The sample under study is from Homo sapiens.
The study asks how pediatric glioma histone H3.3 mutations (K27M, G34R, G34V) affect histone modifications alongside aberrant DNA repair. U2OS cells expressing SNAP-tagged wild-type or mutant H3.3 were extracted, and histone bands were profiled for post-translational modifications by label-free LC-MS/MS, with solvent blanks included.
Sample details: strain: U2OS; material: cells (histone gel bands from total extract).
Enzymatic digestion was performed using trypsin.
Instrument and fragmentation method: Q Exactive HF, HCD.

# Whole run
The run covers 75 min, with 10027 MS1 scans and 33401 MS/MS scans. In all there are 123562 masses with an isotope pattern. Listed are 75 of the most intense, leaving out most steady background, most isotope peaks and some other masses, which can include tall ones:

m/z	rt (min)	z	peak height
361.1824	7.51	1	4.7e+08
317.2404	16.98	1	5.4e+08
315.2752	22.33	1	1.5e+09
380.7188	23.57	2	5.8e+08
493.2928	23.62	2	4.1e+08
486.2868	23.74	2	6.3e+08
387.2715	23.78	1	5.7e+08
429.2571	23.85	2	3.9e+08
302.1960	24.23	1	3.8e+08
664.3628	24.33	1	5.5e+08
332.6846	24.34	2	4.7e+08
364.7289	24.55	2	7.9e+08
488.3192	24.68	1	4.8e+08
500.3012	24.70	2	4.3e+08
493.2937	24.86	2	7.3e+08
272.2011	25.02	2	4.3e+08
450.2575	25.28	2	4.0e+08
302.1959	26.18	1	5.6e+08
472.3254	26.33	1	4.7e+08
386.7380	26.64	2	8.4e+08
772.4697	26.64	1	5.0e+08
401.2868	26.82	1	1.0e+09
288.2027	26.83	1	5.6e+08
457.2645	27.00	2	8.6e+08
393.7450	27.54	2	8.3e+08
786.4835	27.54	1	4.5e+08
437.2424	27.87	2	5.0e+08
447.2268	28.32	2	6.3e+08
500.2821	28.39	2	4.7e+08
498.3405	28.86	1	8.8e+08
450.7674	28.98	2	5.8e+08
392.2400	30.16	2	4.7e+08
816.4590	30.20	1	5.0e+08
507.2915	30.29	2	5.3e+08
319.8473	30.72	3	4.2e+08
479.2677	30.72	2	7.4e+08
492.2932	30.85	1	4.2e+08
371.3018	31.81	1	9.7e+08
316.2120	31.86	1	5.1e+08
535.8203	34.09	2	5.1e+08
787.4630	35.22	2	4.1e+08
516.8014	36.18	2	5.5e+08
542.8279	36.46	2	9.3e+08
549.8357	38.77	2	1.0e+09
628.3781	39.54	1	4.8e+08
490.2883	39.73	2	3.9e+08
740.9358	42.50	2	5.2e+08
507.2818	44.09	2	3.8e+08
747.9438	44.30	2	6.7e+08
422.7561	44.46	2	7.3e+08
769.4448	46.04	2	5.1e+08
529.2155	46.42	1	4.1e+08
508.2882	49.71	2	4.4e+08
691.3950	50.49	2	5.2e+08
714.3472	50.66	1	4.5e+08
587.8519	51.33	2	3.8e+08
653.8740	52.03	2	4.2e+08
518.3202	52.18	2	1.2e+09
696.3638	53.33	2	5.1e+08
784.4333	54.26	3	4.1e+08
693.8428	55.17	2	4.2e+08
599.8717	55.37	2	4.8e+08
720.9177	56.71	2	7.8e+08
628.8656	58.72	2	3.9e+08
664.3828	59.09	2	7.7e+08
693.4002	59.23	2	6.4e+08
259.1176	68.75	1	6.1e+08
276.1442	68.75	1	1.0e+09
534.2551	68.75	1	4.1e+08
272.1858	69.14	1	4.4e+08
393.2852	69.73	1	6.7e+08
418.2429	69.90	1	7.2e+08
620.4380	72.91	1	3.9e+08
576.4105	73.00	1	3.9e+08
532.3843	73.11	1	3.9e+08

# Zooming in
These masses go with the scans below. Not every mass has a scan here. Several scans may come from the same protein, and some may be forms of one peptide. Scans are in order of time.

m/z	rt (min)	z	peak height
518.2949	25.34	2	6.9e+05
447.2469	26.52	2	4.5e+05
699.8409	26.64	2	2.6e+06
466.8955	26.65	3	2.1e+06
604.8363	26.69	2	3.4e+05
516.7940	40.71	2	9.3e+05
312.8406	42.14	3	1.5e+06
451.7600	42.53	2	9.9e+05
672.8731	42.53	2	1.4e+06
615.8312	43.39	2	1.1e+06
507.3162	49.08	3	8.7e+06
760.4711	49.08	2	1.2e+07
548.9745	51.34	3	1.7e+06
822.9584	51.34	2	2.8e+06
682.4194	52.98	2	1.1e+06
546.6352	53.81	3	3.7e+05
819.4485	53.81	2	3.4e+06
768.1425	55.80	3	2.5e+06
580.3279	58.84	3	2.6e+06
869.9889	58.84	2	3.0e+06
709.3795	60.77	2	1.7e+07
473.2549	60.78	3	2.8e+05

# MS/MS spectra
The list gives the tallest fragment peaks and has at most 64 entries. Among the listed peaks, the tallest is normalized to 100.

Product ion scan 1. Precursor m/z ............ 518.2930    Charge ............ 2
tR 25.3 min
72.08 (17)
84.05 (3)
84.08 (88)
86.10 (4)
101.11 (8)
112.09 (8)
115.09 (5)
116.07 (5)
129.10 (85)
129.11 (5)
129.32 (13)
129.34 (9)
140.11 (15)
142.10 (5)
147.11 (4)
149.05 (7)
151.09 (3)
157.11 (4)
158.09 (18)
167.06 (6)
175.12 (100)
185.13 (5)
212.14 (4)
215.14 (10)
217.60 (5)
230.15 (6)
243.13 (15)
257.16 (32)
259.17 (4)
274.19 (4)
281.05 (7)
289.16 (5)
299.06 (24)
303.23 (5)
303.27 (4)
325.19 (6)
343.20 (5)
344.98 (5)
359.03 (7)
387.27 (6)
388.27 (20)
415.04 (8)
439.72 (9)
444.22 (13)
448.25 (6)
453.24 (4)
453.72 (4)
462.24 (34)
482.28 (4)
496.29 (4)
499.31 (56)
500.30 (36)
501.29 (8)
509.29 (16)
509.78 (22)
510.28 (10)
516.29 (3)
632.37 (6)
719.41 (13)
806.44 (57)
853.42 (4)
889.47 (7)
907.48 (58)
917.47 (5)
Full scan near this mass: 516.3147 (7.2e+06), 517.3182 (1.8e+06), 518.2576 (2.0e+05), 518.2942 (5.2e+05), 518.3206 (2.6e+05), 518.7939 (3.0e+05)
Best match: KTSSK[+56.0262]SSVR [fairly confident]
Peak labels: y1 (175.12), imm(K-NH3) (84.08), y8 (907.48), y7 (806.44), y2-NH3 (257.16), precursor-NH3++ (509.78), y1-NH3 (158.09), imm(V) (72.08), precursor-H2O++ (509.29), y6 (719.41), a1 (101.11), imm(R-NH3) (112.09), y8-H2O (889.47), b2 (230.15), y5 (632.37), y4 (448.25), imm(R) (129.11), b2-H2O (212.14), y1-H2O (157.11), y2 (274.19)

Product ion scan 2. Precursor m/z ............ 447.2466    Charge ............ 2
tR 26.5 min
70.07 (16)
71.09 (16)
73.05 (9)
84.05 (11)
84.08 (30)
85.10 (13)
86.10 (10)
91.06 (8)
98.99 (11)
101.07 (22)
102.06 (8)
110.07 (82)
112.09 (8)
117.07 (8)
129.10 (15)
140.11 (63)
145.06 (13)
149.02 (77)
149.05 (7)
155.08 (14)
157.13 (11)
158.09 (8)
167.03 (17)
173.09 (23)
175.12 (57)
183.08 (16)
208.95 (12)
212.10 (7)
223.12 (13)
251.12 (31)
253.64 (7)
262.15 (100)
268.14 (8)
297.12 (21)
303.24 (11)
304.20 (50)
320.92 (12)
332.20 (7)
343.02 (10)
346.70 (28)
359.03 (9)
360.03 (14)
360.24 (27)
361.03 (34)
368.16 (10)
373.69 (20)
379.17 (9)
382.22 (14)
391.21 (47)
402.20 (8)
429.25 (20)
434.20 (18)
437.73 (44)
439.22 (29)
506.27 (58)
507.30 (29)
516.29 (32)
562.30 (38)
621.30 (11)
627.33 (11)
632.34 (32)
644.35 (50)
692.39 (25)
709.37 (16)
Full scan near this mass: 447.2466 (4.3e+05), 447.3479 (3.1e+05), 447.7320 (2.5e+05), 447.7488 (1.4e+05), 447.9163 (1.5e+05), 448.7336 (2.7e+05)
Best match: K[+56.0262]FKGDSR [fairly confident]
Peak labels: y2 (262.15), y1 (175.12), a2 (304.20), y5 (562.30), b5 (632.34), imm(K-NH3) (84.08), y4 (434.20), y6 (709.37), a1 (157.13), imm(R-NH3) (112.09), y1-NH3 (158.09), b2 (332.20)

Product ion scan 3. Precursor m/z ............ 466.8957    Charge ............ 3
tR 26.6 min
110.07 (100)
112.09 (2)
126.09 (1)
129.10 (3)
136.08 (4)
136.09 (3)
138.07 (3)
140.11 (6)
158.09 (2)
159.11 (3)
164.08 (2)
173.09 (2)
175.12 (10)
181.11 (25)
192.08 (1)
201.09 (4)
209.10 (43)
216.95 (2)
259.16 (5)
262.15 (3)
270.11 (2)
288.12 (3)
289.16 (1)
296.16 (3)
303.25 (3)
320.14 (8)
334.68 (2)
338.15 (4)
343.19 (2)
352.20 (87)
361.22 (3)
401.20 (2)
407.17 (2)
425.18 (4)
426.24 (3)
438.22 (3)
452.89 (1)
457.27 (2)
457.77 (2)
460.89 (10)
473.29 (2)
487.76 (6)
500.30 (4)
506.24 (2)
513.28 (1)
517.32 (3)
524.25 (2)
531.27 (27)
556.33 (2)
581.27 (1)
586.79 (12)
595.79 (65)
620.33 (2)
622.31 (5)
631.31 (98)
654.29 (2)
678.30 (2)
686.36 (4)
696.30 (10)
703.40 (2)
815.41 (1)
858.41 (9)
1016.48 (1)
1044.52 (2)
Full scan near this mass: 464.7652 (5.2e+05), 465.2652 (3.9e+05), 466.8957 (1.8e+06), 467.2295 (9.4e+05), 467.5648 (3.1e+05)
Best match: HAESVGDGERVSR [confident]
Peak labels: imm(H) (110.07), y12++ (631.31), y6++ (352.20), y11++ (595.79), b2 (209.10), y10++ (531.27), a2 (181.11), y11-H2O++ (586.79), precursor-H2O+++ (460.89), b7 (696.30), y1 (175.12), y8-NH3 (858.41), b3-H2O (320.14), y9++ (487.76), y12-H2O++ (622.31), y4++ (259.16), b4 (425.18), y4-NH3 (500.30), y6-NH3 (686.36), b3 (338.15), int AE (201.09), y8++ (438.22), y3 (361.22), y4 (517.32), y2 (262.15), int AES (288.12), b4-H2O (407.17), y7-NH3++ (401.20), int AE-CO (173.09), b5 (524.25), y6 (703.40), b5-H2O (506.24), y1-NH3 (158.09), imm(R-NH3) (112.09), y10-NH3 (1044.52), int AES-H2O (270.11), b7-H2O (678.30), y6-H2O++ (343.19), b6 (581.27)

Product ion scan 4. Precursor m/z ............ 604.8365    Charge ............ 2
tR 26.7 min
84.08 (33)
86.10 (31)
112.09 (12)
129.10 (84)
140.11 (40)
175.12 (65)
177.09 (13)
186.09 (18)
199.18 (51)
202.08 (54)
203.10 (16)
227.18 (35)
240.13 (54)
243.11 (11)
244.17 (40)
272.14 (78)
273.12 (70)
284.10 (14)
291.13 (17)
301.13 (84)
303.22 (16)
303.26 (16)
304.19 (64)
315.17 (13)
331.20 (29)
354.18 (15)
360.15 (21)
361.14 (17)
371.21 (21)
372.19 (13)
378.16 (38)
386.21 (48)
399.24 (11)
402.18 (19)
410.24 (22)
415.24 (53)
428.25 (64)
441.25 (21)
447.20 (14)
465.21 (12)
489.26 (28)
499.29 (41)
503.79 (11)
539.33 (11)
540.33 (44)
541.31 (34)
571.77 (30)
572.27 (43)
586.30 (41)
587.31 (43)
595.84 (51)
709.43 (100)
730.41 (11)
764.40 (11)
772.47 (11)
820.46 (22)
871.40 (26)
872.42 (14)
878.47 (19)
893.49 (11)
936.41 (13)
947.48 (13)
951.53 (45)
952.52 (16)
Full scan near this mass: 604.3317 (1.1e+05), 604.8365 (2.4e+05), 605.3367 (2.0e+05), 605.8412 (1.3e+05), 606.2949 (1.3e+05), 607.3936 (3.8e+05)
Best match: EKNQPK[+56.0262]PSPK [fairly confident]
Peak labels: y6 (709.43), y1-H2O (129.10), y4 (428.25), b2-H2O (240.13), precursor-H2O++ (595.84), y8 (951.53), y2 (244.17), imm(K-NH3) (84.08), y3 (331.20), y4-H2O (410.24), y7-NH3 (820.46), int KNQ (371.21), b7 (878.47), b3-H2O (354.18), b3 (372.19), b6-NH3 (764.40)

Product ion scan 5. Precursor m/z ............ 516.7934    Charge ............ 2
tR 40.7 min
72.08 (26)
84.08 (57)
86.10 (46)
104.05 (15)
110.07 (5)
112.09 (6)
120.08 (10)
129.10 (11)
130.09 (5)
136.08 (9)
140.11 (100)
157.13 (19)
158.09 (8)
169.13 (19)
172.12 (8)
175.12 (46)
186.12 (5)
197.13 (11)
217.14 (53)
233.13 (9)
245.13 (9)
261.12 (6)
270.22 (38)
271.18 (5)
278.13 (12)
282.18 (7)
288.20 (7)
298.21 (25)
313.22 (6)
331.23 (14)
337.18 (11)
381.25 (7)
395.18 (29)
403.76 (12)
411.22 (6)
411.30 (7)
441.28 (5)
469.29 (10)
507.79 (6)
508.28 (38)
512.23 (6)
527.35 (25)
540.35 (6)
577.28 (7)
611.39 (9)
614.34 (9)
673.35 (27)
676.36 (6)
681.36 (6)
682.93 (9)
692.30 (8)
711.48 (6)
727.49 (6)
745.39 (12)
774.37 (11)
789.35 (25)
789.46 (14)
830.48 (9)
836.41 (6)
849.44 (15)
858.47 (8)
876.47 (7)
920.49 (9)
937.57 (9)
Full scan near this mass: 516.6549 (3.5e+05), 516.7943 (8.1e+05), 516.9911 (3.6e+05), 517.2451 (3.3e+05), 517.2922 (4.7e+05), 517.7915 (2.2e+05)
Best match: RAK[+56.0262]AMMLR [tentative]
Peak labels: y1 (175.12), imm(L/I) (86.10), precursor-NH3++ (508.28), imm(M) (104.05), b6 (745.39), b5 (614.34), a7 (830.48), b7 (858.47), y1-NH3 (158.09), y2 (288.20), y7 (876.47), imm(R-NH3) (112.09), precursor-H2O++ (507.79), y2-NH3 (271.18)

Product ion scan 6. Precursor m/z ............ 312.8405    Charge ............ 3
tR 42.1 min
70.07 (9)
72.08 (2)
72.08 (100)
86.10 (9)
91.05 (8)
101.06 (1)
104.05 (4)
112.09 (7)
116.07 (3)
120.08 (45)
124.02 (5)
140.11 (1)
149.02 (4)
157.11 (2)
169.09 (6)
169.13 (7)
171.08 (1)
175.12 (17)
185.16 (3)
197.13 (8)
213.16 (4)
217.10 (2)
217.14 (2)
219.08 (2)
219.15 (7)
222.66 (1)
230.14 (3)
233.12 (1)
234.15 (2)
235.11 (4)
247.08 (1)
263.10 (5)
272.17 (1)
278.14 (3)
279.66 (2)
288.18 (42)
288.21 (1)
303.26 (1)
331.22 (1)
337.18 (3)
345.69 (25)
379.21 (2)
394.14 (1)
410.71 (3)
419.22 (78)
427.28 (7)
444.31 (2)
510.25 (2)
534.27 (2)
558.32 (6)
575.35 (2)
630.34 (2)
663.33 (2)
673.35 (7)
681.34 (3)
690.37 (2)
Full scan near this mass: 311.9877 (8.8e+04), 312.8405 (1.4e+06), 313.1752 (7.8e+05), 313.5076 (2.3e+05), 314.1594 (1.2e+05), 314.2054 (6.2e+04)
Best match: VFDMIRR [confident]
Peak labels: imm(V) (72.08), y6++ (419.22), imm(F) (120.08), y4++ (288.18), y5++ (345.69), y1 (175.12), imm(L/I) (86.10), y5-NH3 (673.35), a2 (219.15), imm(R-NH3) (112.09), y3-NH3 (427.28), y4-NH3 (558.32), int FD (263.10), imm(M) (104.05), int FD-CO (235.11), y5-NH3++ (337.18), y6-NH3++ (410.71), y5 (690.37), y4-NH3++ (279.66), int DM-CO (219.08), y4 (575.35), y1-H2O (157.11), y3 (444.31), y2 (331.22), int FDM (394.14), y3++ (222.66), int DM (247.08)

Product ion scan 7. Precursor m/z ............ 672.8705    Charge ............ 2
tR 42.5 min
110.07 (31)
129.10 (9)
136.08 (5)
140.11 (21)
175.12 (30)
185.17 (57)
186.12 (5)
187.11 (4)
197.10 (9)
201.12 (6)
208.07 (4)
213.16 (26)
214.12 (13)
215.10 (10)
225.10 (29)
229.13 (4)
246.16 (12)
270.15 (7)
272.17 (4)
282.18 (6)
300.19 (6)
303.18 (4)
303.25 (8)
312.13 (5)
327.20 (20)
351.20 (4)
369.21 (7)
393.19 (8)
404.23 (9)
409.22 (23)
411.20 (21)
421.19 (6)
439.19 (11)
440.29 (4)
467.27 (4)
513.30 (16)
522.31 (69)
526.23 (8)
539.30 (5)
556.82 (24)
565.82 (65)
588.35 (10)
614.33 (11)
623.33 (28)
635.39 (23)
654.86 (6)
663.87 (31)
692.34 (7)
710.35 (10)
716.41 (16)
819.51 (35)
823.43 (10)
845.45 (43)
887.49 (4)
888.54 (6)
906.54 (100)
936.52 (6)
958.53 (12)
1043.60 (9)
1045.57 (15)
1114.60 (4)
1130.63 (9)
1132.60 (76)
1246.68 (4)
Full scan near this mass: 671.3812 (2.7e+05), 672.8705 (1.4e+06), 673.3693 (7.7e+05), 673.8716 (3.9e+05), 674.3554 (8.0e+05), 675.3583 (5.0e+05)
Best match: VDSHSK[+56.0262]ILYAR [fairly confident]
Peak labels: y7 (906.54), y4 (522.31), y9++ (565.82), y6 (819.51), imm(H) (110.07), precursor-H2O++ (663.87), y1 (175.12), int SH (225.10), y10++ (623.33), y9-H2O++ (556.82), y5 (635.39), y3 (409.22), a4 (411.20), y8-H2O++ (513.30), y2 (246.16), b4 (439.19), y10-H2O++ (614.33), b6 (710.35), b7 (823.43), b2 (215.10), y9 (1130.63), y8 (1043.60), int SH-CO (197.10), b5 (526.23), b6-H2O (692.34), b8 (936.52), b4-H2O (421.19), y7-H2O (888.54), int SHS (312.13), imm(Y) (136.08), a2 (187.11), y2-NH3 (229.13)

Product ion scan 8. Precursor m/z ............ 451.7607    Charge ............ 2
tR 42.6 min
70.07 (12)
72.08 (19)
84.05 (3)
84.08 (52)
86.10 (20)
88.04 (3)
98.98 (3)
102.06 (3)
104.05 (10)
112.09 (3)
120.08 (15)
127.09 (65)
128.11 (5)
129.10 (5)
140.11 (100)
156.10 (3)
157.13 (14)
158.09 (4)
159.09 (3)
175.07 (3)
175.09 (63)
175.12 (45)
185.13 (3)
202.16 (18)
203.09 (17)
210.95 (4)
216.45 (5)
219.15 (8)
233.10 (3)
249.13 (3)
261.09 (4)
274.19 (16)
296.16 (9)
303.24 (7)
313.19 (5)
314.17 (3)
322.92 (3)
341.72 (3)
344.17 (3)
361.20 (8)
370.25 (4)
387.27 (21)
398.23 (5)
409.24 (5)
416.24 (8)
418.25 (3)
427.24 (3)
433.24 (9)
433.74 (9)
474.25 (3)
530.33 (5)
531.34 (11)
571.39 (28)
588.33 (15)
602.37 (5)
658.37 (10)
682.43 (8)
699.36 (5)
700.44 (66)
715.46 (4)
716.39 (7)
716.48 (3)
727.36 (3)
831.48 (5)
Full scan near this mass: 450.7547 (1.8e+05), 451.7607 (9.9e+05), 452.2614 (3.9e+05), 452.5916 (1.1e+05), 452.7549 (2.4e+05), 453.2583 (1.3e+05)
Best match: AMEK[+56.0262]LVR [fairly confident]
Peak labels: y5 (700.44), a2 (175.09), y1 (175.12), y4 (571.39), y3 (387.27), imm(L/I) (86.10), imm(V) (72.08), b2 (203.09), y2 (274.19), imm(M) (104.05), int EK[+56.0262]-H2O (296.16), y6++ (416.24), y5-H2O (682.43), y6 (831.48), y3-NH3 (370.25), y1-NH3 (158.09), int ME (261.09), imm(R-NH3) (112.09), imm(E) (102.06), int ME-CO (233.10), y5-H2O++ (341.72), imm(E-H2O) (84.05), int EK[+56.0262] (314.17)

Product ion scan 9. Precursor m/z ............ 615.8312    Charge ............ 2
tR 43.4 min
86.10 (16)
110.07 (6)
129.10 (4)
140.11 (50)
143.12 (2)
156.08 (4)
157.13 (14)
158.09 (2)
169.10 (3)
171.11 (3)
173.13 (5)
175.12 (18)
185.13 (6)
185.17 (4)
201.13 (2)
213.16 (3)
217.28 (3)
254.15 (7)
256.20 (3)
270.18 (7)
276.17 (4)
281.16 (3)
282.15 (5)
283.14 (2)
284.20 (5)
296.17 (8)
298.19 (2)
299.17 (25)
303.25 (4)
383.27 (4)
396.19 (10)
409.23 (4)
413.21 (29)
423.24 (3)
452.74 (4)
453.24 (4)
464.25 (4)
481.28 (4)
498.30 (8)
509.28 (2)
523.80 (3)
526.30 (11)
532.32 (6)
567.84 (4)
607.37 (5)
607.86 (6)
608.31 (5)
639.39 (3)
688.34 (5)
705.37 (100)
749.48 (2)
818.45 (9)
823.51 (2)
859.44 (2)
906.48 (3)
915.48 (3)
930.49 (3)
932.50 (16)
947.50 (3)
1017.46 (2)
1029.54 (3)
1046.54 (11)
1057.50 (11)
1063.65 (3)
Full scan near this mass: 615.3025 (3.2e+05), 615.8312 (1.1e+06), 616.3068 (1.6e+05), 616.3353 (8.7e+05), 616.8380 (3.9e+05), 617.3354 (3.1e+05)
Best match: K[+56.0262]NNIPANFTR [tentative]; or [+56.0262]-KNNIPANFTR [doubtful]
The peaks do not settle the modification site.
Peak labels (top candidate): y6 (705.37), b3 (413.21), b2 (299.17), y1 (175.12), y8 (932.50), imm(L/I) (86.10), a1 (157.13), b4 (526.30), y9 (1046.54), b3-NH3 (396.19), y7 (818.45), a4 (498.30), b2-NH3 (282.15), y6-NH3 (688.34), y5 (608.31), y2 (276.17), int PA (169.10), b2-H2O (281.16), y3 (423.24), y8-NH3 (915.48), y1-NH3 (158.09), int PAN (283.14)

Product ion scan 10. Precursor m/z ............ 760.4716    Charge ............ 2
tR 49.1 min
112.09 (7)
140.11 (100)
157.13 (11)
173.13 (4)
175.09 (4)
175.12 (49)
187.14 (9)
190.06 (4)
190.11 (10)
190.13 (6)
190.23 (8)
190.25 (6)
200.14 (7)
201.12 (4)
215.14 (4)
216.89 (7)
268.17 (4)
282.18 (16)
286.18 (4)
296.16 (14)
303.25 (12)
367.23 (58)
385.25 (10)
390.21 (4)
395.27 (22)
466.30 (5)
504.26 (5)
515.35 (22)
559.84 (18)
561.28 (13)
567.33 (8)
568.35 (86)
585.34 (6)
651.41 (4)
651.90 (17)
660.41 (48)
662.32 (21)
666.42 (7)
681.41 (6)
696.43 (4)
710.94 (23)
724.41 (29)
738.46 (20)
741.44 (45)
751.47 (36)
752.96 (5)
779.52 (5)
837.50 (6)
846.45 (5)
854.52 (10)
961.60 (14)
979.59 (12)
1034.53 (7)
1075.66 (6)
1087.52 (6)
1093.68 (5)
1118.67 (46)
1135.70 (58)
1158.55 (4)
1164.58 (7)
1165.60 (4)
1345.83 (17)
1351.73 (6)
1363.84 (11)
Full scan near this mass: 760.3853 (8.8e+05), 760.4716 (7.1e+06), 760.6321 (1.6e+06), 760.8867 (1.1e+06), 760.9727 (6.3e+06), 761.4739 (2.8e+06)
Best match: VTK[+56.0262]PK[+56.0262]IPEAIRR [fairly confident]
Peak labels: y9++ (568.35), y9 (1135.70), b3-H2O (367.23), y1 (175.12), y10++ (660.41), y9-NH3 (1118.67), y6 (741.44), precursor-H2O++ (751.47), y6-NH3 (724.41), y11++ (710.94), int PK[+56.0262]I (395.27), y4 (515.35), y9-NH3++ (559.84), y10-NH3++ (651.90), b11 (1345.83), int K[+56.0262]P (282.18), b3 (385.25), y7 (854.52), int PEAIR (567.33), imm(R-NH3) (112.09), b5 (666.42), y7-NH3 (837.50), int K[+56.0262]PK[+56.0262] (466.30), y10-H2O++ (651.41), int TK[+56.0262]-H2O (268.17), int TK[+56.0262] (286.18), a2 (173.13), b2 (201.12)

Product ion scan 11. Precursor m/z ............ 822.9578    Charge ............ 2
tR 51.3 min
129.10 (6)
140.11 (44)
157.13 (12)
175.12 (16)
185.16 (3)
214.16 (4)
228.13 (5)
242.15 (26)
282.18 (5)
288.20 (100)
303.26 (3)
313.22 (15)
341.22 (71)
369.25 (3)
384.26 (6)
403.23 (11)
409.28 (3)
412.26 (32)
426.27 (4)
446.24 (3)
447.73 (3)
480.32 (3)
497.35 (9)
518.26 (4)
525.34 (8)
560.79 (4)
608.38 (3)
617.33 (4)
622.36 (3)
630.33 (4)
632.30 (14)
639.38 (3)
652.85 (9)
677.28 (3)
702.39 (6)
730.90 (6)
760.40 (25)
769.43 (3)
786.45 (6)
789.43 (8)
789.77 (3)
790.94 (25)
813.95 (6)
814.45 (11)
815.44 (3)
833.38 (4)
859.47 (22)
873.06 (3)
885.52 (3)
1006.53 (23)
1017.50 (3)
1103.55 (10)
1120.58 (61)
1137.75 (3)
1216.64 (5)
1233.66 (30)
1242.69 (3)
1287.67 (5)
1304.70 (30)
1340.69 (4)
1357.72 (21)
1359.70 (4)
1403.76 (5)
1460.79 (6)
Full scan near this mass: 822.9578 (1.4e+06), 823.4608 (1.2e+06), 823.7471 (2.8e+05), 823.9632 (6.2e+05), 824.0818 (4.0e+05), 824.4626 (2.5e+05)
Best match: K[+56.0262]GVAINFVKNDDIR [fairly confident]
Peak labels: y2 (288.20), b3 (341.22), y9 (1120.58), b4 (412.26), y10 (1233.66), y11 (1304.70), b2 (242.15), y6 (760.40), y8 (1006.53), y7 (859.47), b12 (1357.72), y1 (175.12), a3 (313.22), y5 (632.30), a1 (157.13), precursor-NH3++ (814.45), y3 (403.23), y9-NH3 (1103.55), y11++ (652.85), a5 (497.35), b5 (525.34), b7 (786.45), y13 (1460.79), y13++ (730.90), precursor-H2O++ (813.95), y12++ (702.39), a4 (384.26), int IN (228.13), y11-NH3 (1287.67), y10-NH3 (1216.64), y12 (1403.76), y4 (518.26), y9++ (560.79), b12-NH3 (1340.69), a2 (214.16), y10++ (617.33), b11 (1242.69), b7-NH3 (769.43), b6 (639.38), b6-NH3 (622.36), int AINF (446.24), b8 (885.52)

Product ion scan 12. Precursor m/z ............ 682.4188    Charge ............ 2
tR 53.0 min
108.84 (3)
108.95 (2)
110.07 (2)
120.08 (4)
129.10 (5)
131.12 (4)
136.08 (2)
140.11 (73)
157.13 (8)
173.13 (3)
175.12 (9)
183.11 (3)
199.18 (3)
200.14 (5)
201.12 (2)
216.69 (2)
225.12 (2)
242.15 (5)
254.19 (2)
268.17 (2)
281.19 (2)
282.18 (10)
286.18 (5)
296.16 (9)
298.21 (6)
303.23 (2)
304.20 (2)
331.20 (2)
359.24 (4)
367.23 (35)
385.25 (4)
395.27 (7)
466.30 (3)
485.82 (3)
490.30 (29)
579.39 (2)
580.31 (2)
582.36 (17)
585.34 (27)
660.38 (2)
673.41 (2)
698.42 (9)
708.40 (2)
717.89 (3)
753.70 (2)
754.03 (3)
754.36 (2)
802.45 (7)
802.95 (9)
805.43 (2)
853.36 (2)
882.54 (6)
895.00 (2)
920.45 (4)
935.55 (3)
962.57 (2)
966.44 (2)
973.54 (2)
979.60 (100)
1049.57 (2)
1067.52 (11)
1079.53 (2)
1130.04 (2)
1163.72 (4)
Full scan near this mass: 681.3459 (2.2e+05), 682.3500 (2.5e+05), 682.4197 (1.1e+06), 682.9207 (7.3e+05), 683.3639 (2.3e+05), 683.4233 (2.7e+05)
Against scan 10, the neutral mass is about 156.11 Da lighter. The peaks in common include that scan's b2, b3 and y1. Moved by the same mass, divided by the ion's charge: that scan's y4 to 359.24 (y3 here), y6 to 585.34 (y5 here), y7 to 698.42 (y6 here), y9 to 979.60 (y8 here), y9++ to 490.30 (y8++ here).
Best match: VTK[+56.0262]PK[+56.0262]IPEAIR [fairly confident]
Peak labels: y8 (979.60), b3-H2O (367.23), y8++ (490.30), y5 (585.34), y9++ (582.36), int K[+56.0262]P (282.18), y1 (175.12), y6 (698.42), int PK[+56.0262]I (395.27), int K[+56.0262]I (298.21), y7 (882.54), int TK[+56.0262] (286.18), y9 (1163.72), y3 (359.24), b3 (385.25), a2 (173.13), b2-H2O (183.11), int K[+56.0262]PK[+56.0262] (466.30), int TK[+56.0262]-H2O (268.17), int K[+56.0262]P-CO (254.19), b2 (201.12), int K[+56.0262]PK[+56.0262]I (579.39), precursor-H2O++ (673.41), y8-NH3 (962.57)

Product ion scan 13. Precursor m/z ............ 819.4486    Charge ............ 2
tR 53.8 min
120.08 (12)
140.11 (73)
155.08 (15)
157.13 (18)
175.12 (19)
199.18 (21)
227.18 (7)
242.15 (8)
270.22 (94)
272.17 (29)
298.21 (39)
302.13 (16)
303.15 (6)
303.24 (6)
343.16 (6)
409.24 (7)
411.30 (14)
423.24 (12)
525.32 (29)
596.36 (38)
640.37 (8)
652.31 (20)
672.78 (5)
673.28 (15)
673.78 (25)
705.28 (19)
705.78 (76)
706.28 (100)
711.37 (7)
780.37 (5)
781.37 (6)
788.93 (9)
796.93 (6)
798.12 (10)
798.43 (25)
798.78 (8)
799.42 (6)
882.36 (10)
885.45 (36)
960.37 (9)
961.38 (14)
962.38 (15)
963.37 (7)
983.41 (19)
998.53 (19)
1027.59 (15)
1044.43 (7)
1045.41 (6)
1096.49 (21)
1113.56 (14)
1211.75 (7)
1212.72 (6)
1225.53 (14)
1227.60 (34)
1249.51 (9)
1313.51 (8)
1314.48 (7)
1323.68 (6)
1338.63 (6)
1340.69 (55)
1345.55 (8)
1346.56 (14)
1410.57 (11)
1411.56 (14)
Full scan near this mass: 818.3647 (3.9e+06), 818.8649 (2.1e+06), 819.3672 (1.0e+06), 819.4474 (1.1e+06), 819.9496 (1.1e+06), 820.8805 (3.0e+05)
Best match: K[+56.0262]ILNDLSSDAPGVPR [fairly confident]
Peak labels: a2 (270.22), y13 (1340.69), b2 (298.21), y6 (596.36), y9 (885.45), y12 (1227.60), y2 (272.17), y5 (525.32), y10 (998.53), y1 (175.12), a1 (157.13), b3 (411.30), b5 (640.37), int LND (343.16)

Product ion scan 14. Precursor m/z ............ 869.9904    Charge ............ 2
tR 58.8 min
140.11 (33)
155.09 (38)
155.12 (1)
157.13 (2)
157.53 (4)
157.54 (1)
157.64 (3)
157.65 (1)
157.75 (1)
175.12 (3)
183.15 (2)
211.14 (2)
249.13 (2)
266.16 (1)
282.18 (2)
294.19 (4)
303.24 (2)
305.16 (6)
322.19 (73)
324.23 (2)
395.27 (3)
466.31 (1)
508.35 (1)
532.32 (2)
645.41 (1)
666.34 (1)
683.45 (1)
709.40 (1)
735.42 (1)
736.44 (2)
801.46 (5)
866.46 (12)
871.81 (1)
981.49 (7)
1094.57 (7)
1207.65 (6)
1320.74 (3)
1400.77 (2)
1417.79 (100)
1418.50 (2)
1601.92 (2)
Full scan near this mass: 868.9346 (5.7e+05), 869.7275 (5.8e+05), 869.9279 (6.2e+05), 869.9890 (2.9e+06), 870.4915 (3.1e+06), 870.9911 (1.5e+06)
Best match: HK[+56.0262]PLLIDMNK[+56.0262]VYR [fairly confident]
Peak labels: y11 (1417.79), b2 (322.19), y6 (866.46), y8 (1094.57), y7 (981.49), y9 (1207.65), b2-NH3 (305.16), y12++ (801.46), a2 (294.19), y10 (1320.74), y1 (175.12), int K[+56.0262]PL (395.27), y11-NH3 (1400.77), y12 (1601.92), int K[+56.0262]P (282.18), int PLL (324.23), int PL (211.14), b4 (532.32), int PL-CO (183.15), int K[+56.0262]PLL (508.35), b5 (645.41), y5 (735.42), y11++ (709.40)

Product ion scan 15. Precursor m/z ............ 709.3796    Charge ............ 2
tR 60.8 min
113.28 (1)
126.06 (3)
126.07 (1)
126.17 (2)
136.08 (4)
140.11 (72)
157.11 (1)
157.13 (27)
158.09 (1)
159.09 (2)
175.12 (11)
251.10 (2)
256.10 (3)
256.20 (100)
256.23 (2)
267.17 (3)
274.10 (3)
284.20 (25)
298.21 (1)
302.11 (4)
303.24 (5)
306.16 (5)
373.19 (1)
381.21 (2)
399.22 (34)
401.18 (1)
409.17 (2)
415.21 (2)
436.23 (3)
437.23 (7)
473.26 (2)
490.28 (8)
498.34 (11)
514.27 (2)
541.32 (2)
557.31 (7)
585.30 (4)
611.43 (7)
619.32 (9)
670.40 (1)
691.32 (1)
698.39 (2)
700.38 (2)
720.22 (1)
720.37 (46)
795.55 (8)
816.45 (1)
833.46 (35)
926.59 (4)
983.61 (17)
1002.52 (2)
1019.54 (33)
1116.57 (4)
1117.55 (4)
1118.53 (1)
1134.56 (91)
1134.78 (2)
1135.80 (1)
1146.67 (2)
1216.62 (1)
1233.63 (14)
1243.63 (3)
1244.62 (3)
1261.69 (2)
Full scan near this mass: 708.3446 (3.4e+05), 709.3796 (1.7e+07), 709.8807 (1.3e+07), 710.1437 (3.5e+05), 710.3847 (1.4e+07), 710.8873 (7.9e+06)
Best match: K[+56.0262]VDWLTEK[+56.0262]MR [fairly confident]; or [+56.0262]-KVDWLTEK[+56.0262]MR [doubtful]
The peaks do not settle the modification site.
Peak labels (top candidate): a2 (256.20), y8 (1134.56), y5 (720.37), y6 (833.46), b3 (399.22), y7 (1019.54), a1 (157.13), b2 (284.20), y9 (1233.63), y1 (175.12), y4 (619.32), y3 (490.28), a4 (557.31), y2 (306.16), b4 (585.30), int DW (302.11), b9 (1243.63), b2-NH3 (267.17), b5 (698.39), y3-NH3 (473.26), b3-H2O (381.21), precursor-H2O++ (700.38), int VDWL (514.27), imm(W) (159.09), int VDW (401.18), y1-H2O (157.11), a5 (670.40), y9-NH3 (1216.62), y1-NH3 (158.09)

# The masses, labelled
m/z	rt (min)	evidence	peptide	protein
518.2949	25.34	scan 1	KTSSK[+56.0262]SSVR	PLEC
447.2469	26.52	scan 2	K[+56.0262]FKGDSR	PTBP1
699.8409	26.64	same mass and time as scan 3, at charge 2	HAESVGDGERVSR	LRPAP1
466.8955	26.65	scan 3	HAESVGDGERVSR	LRPAP1
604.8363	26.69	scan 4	EKNQPK[+56.0262]PSPK	LRPAP1
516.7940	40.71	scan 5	RAK[+56.0262]AMMLR (uncertain)	GPS1, if the peptide is right
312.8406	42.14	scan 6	VFDMIRR	EIF4A3
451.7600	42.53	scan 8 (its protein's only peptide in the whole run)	AMEK[+56.0262]LVR	PARS2 (rests on one peptide)
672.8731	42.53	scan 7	VDSHSK[+56.0262]ILYAR	GPS1
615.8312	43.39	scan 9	K[+56.0262]NNIPANFTR (site uncertain)	FYTTD1
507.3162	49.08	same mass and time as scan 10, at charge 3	VTK[+56.0262]PK[+56.0262]IPEAIRR	ERLIN1
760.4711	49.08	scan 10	VTK[+56.0262]PK[+56.0262]IPEAIRR	ERLIN1
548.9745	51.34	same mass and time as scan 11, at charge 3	K[+56.0262]GVAINFVKNDDIR	EIF4A3
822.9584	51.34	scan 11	K[+56.0262]GVAINFVKNDDIR	EIF4A3
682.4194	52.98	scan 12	VTK[+56.0262]PK[+56.0262]IPEAIR	ERLIN1
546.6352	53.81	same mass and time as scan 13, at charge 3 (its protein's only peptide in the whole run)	K[+56.0262]ILNDLSSDAPGVPR	CREB1 (rests on one peptide)
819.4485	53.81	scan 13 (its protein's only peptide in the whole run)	K[+56.0262]ILNDLSSDAPGVPR	CREB1 (rests on one peptide)
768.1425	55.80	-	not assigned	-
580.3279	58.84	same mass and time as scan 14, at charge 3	HK[+56.0262]PLLIDMNK[+56.0262]VYR	PLEC
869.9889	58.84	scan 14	HK[+56.0262]PLLIDMNK[+56.0262]VYR	PLEC
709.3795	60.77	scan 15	K[+56.0262]VDWLTEK[+56.0262]MR (site uncertain)	EIF4A3
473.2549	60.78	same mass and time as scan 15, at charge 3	K[+56.0262]VDWLTEK[+56.0262]MR (site uncertain)	EIF4A3

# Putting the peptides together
- Scans 1 and 14: 2 peptides of Plectin (PLEC, Q15149). These scans cover residues 337-349 and 4266-4274 of its 4684 residues.
- Scans 3 and 4: 2 peptides of Alpha-2-macroglobulin receptor-associated protein (LRPAP1, P30533). These scans cover residues 38-47 and 307-319 of its 357 residues.
- Scans 6, 11 and 15: 3 peptides of Eukaryotic initiation factor 4A-III (EIF4A3, P38919). These scans cover residues 167-173, 289-298 and 374-387 of its 411 residues.
- Scans 10 and 12: 2 peptides of Erlin-1 (ERLIN1, O75477). These scans cover residues 172-183 of its 348 residues.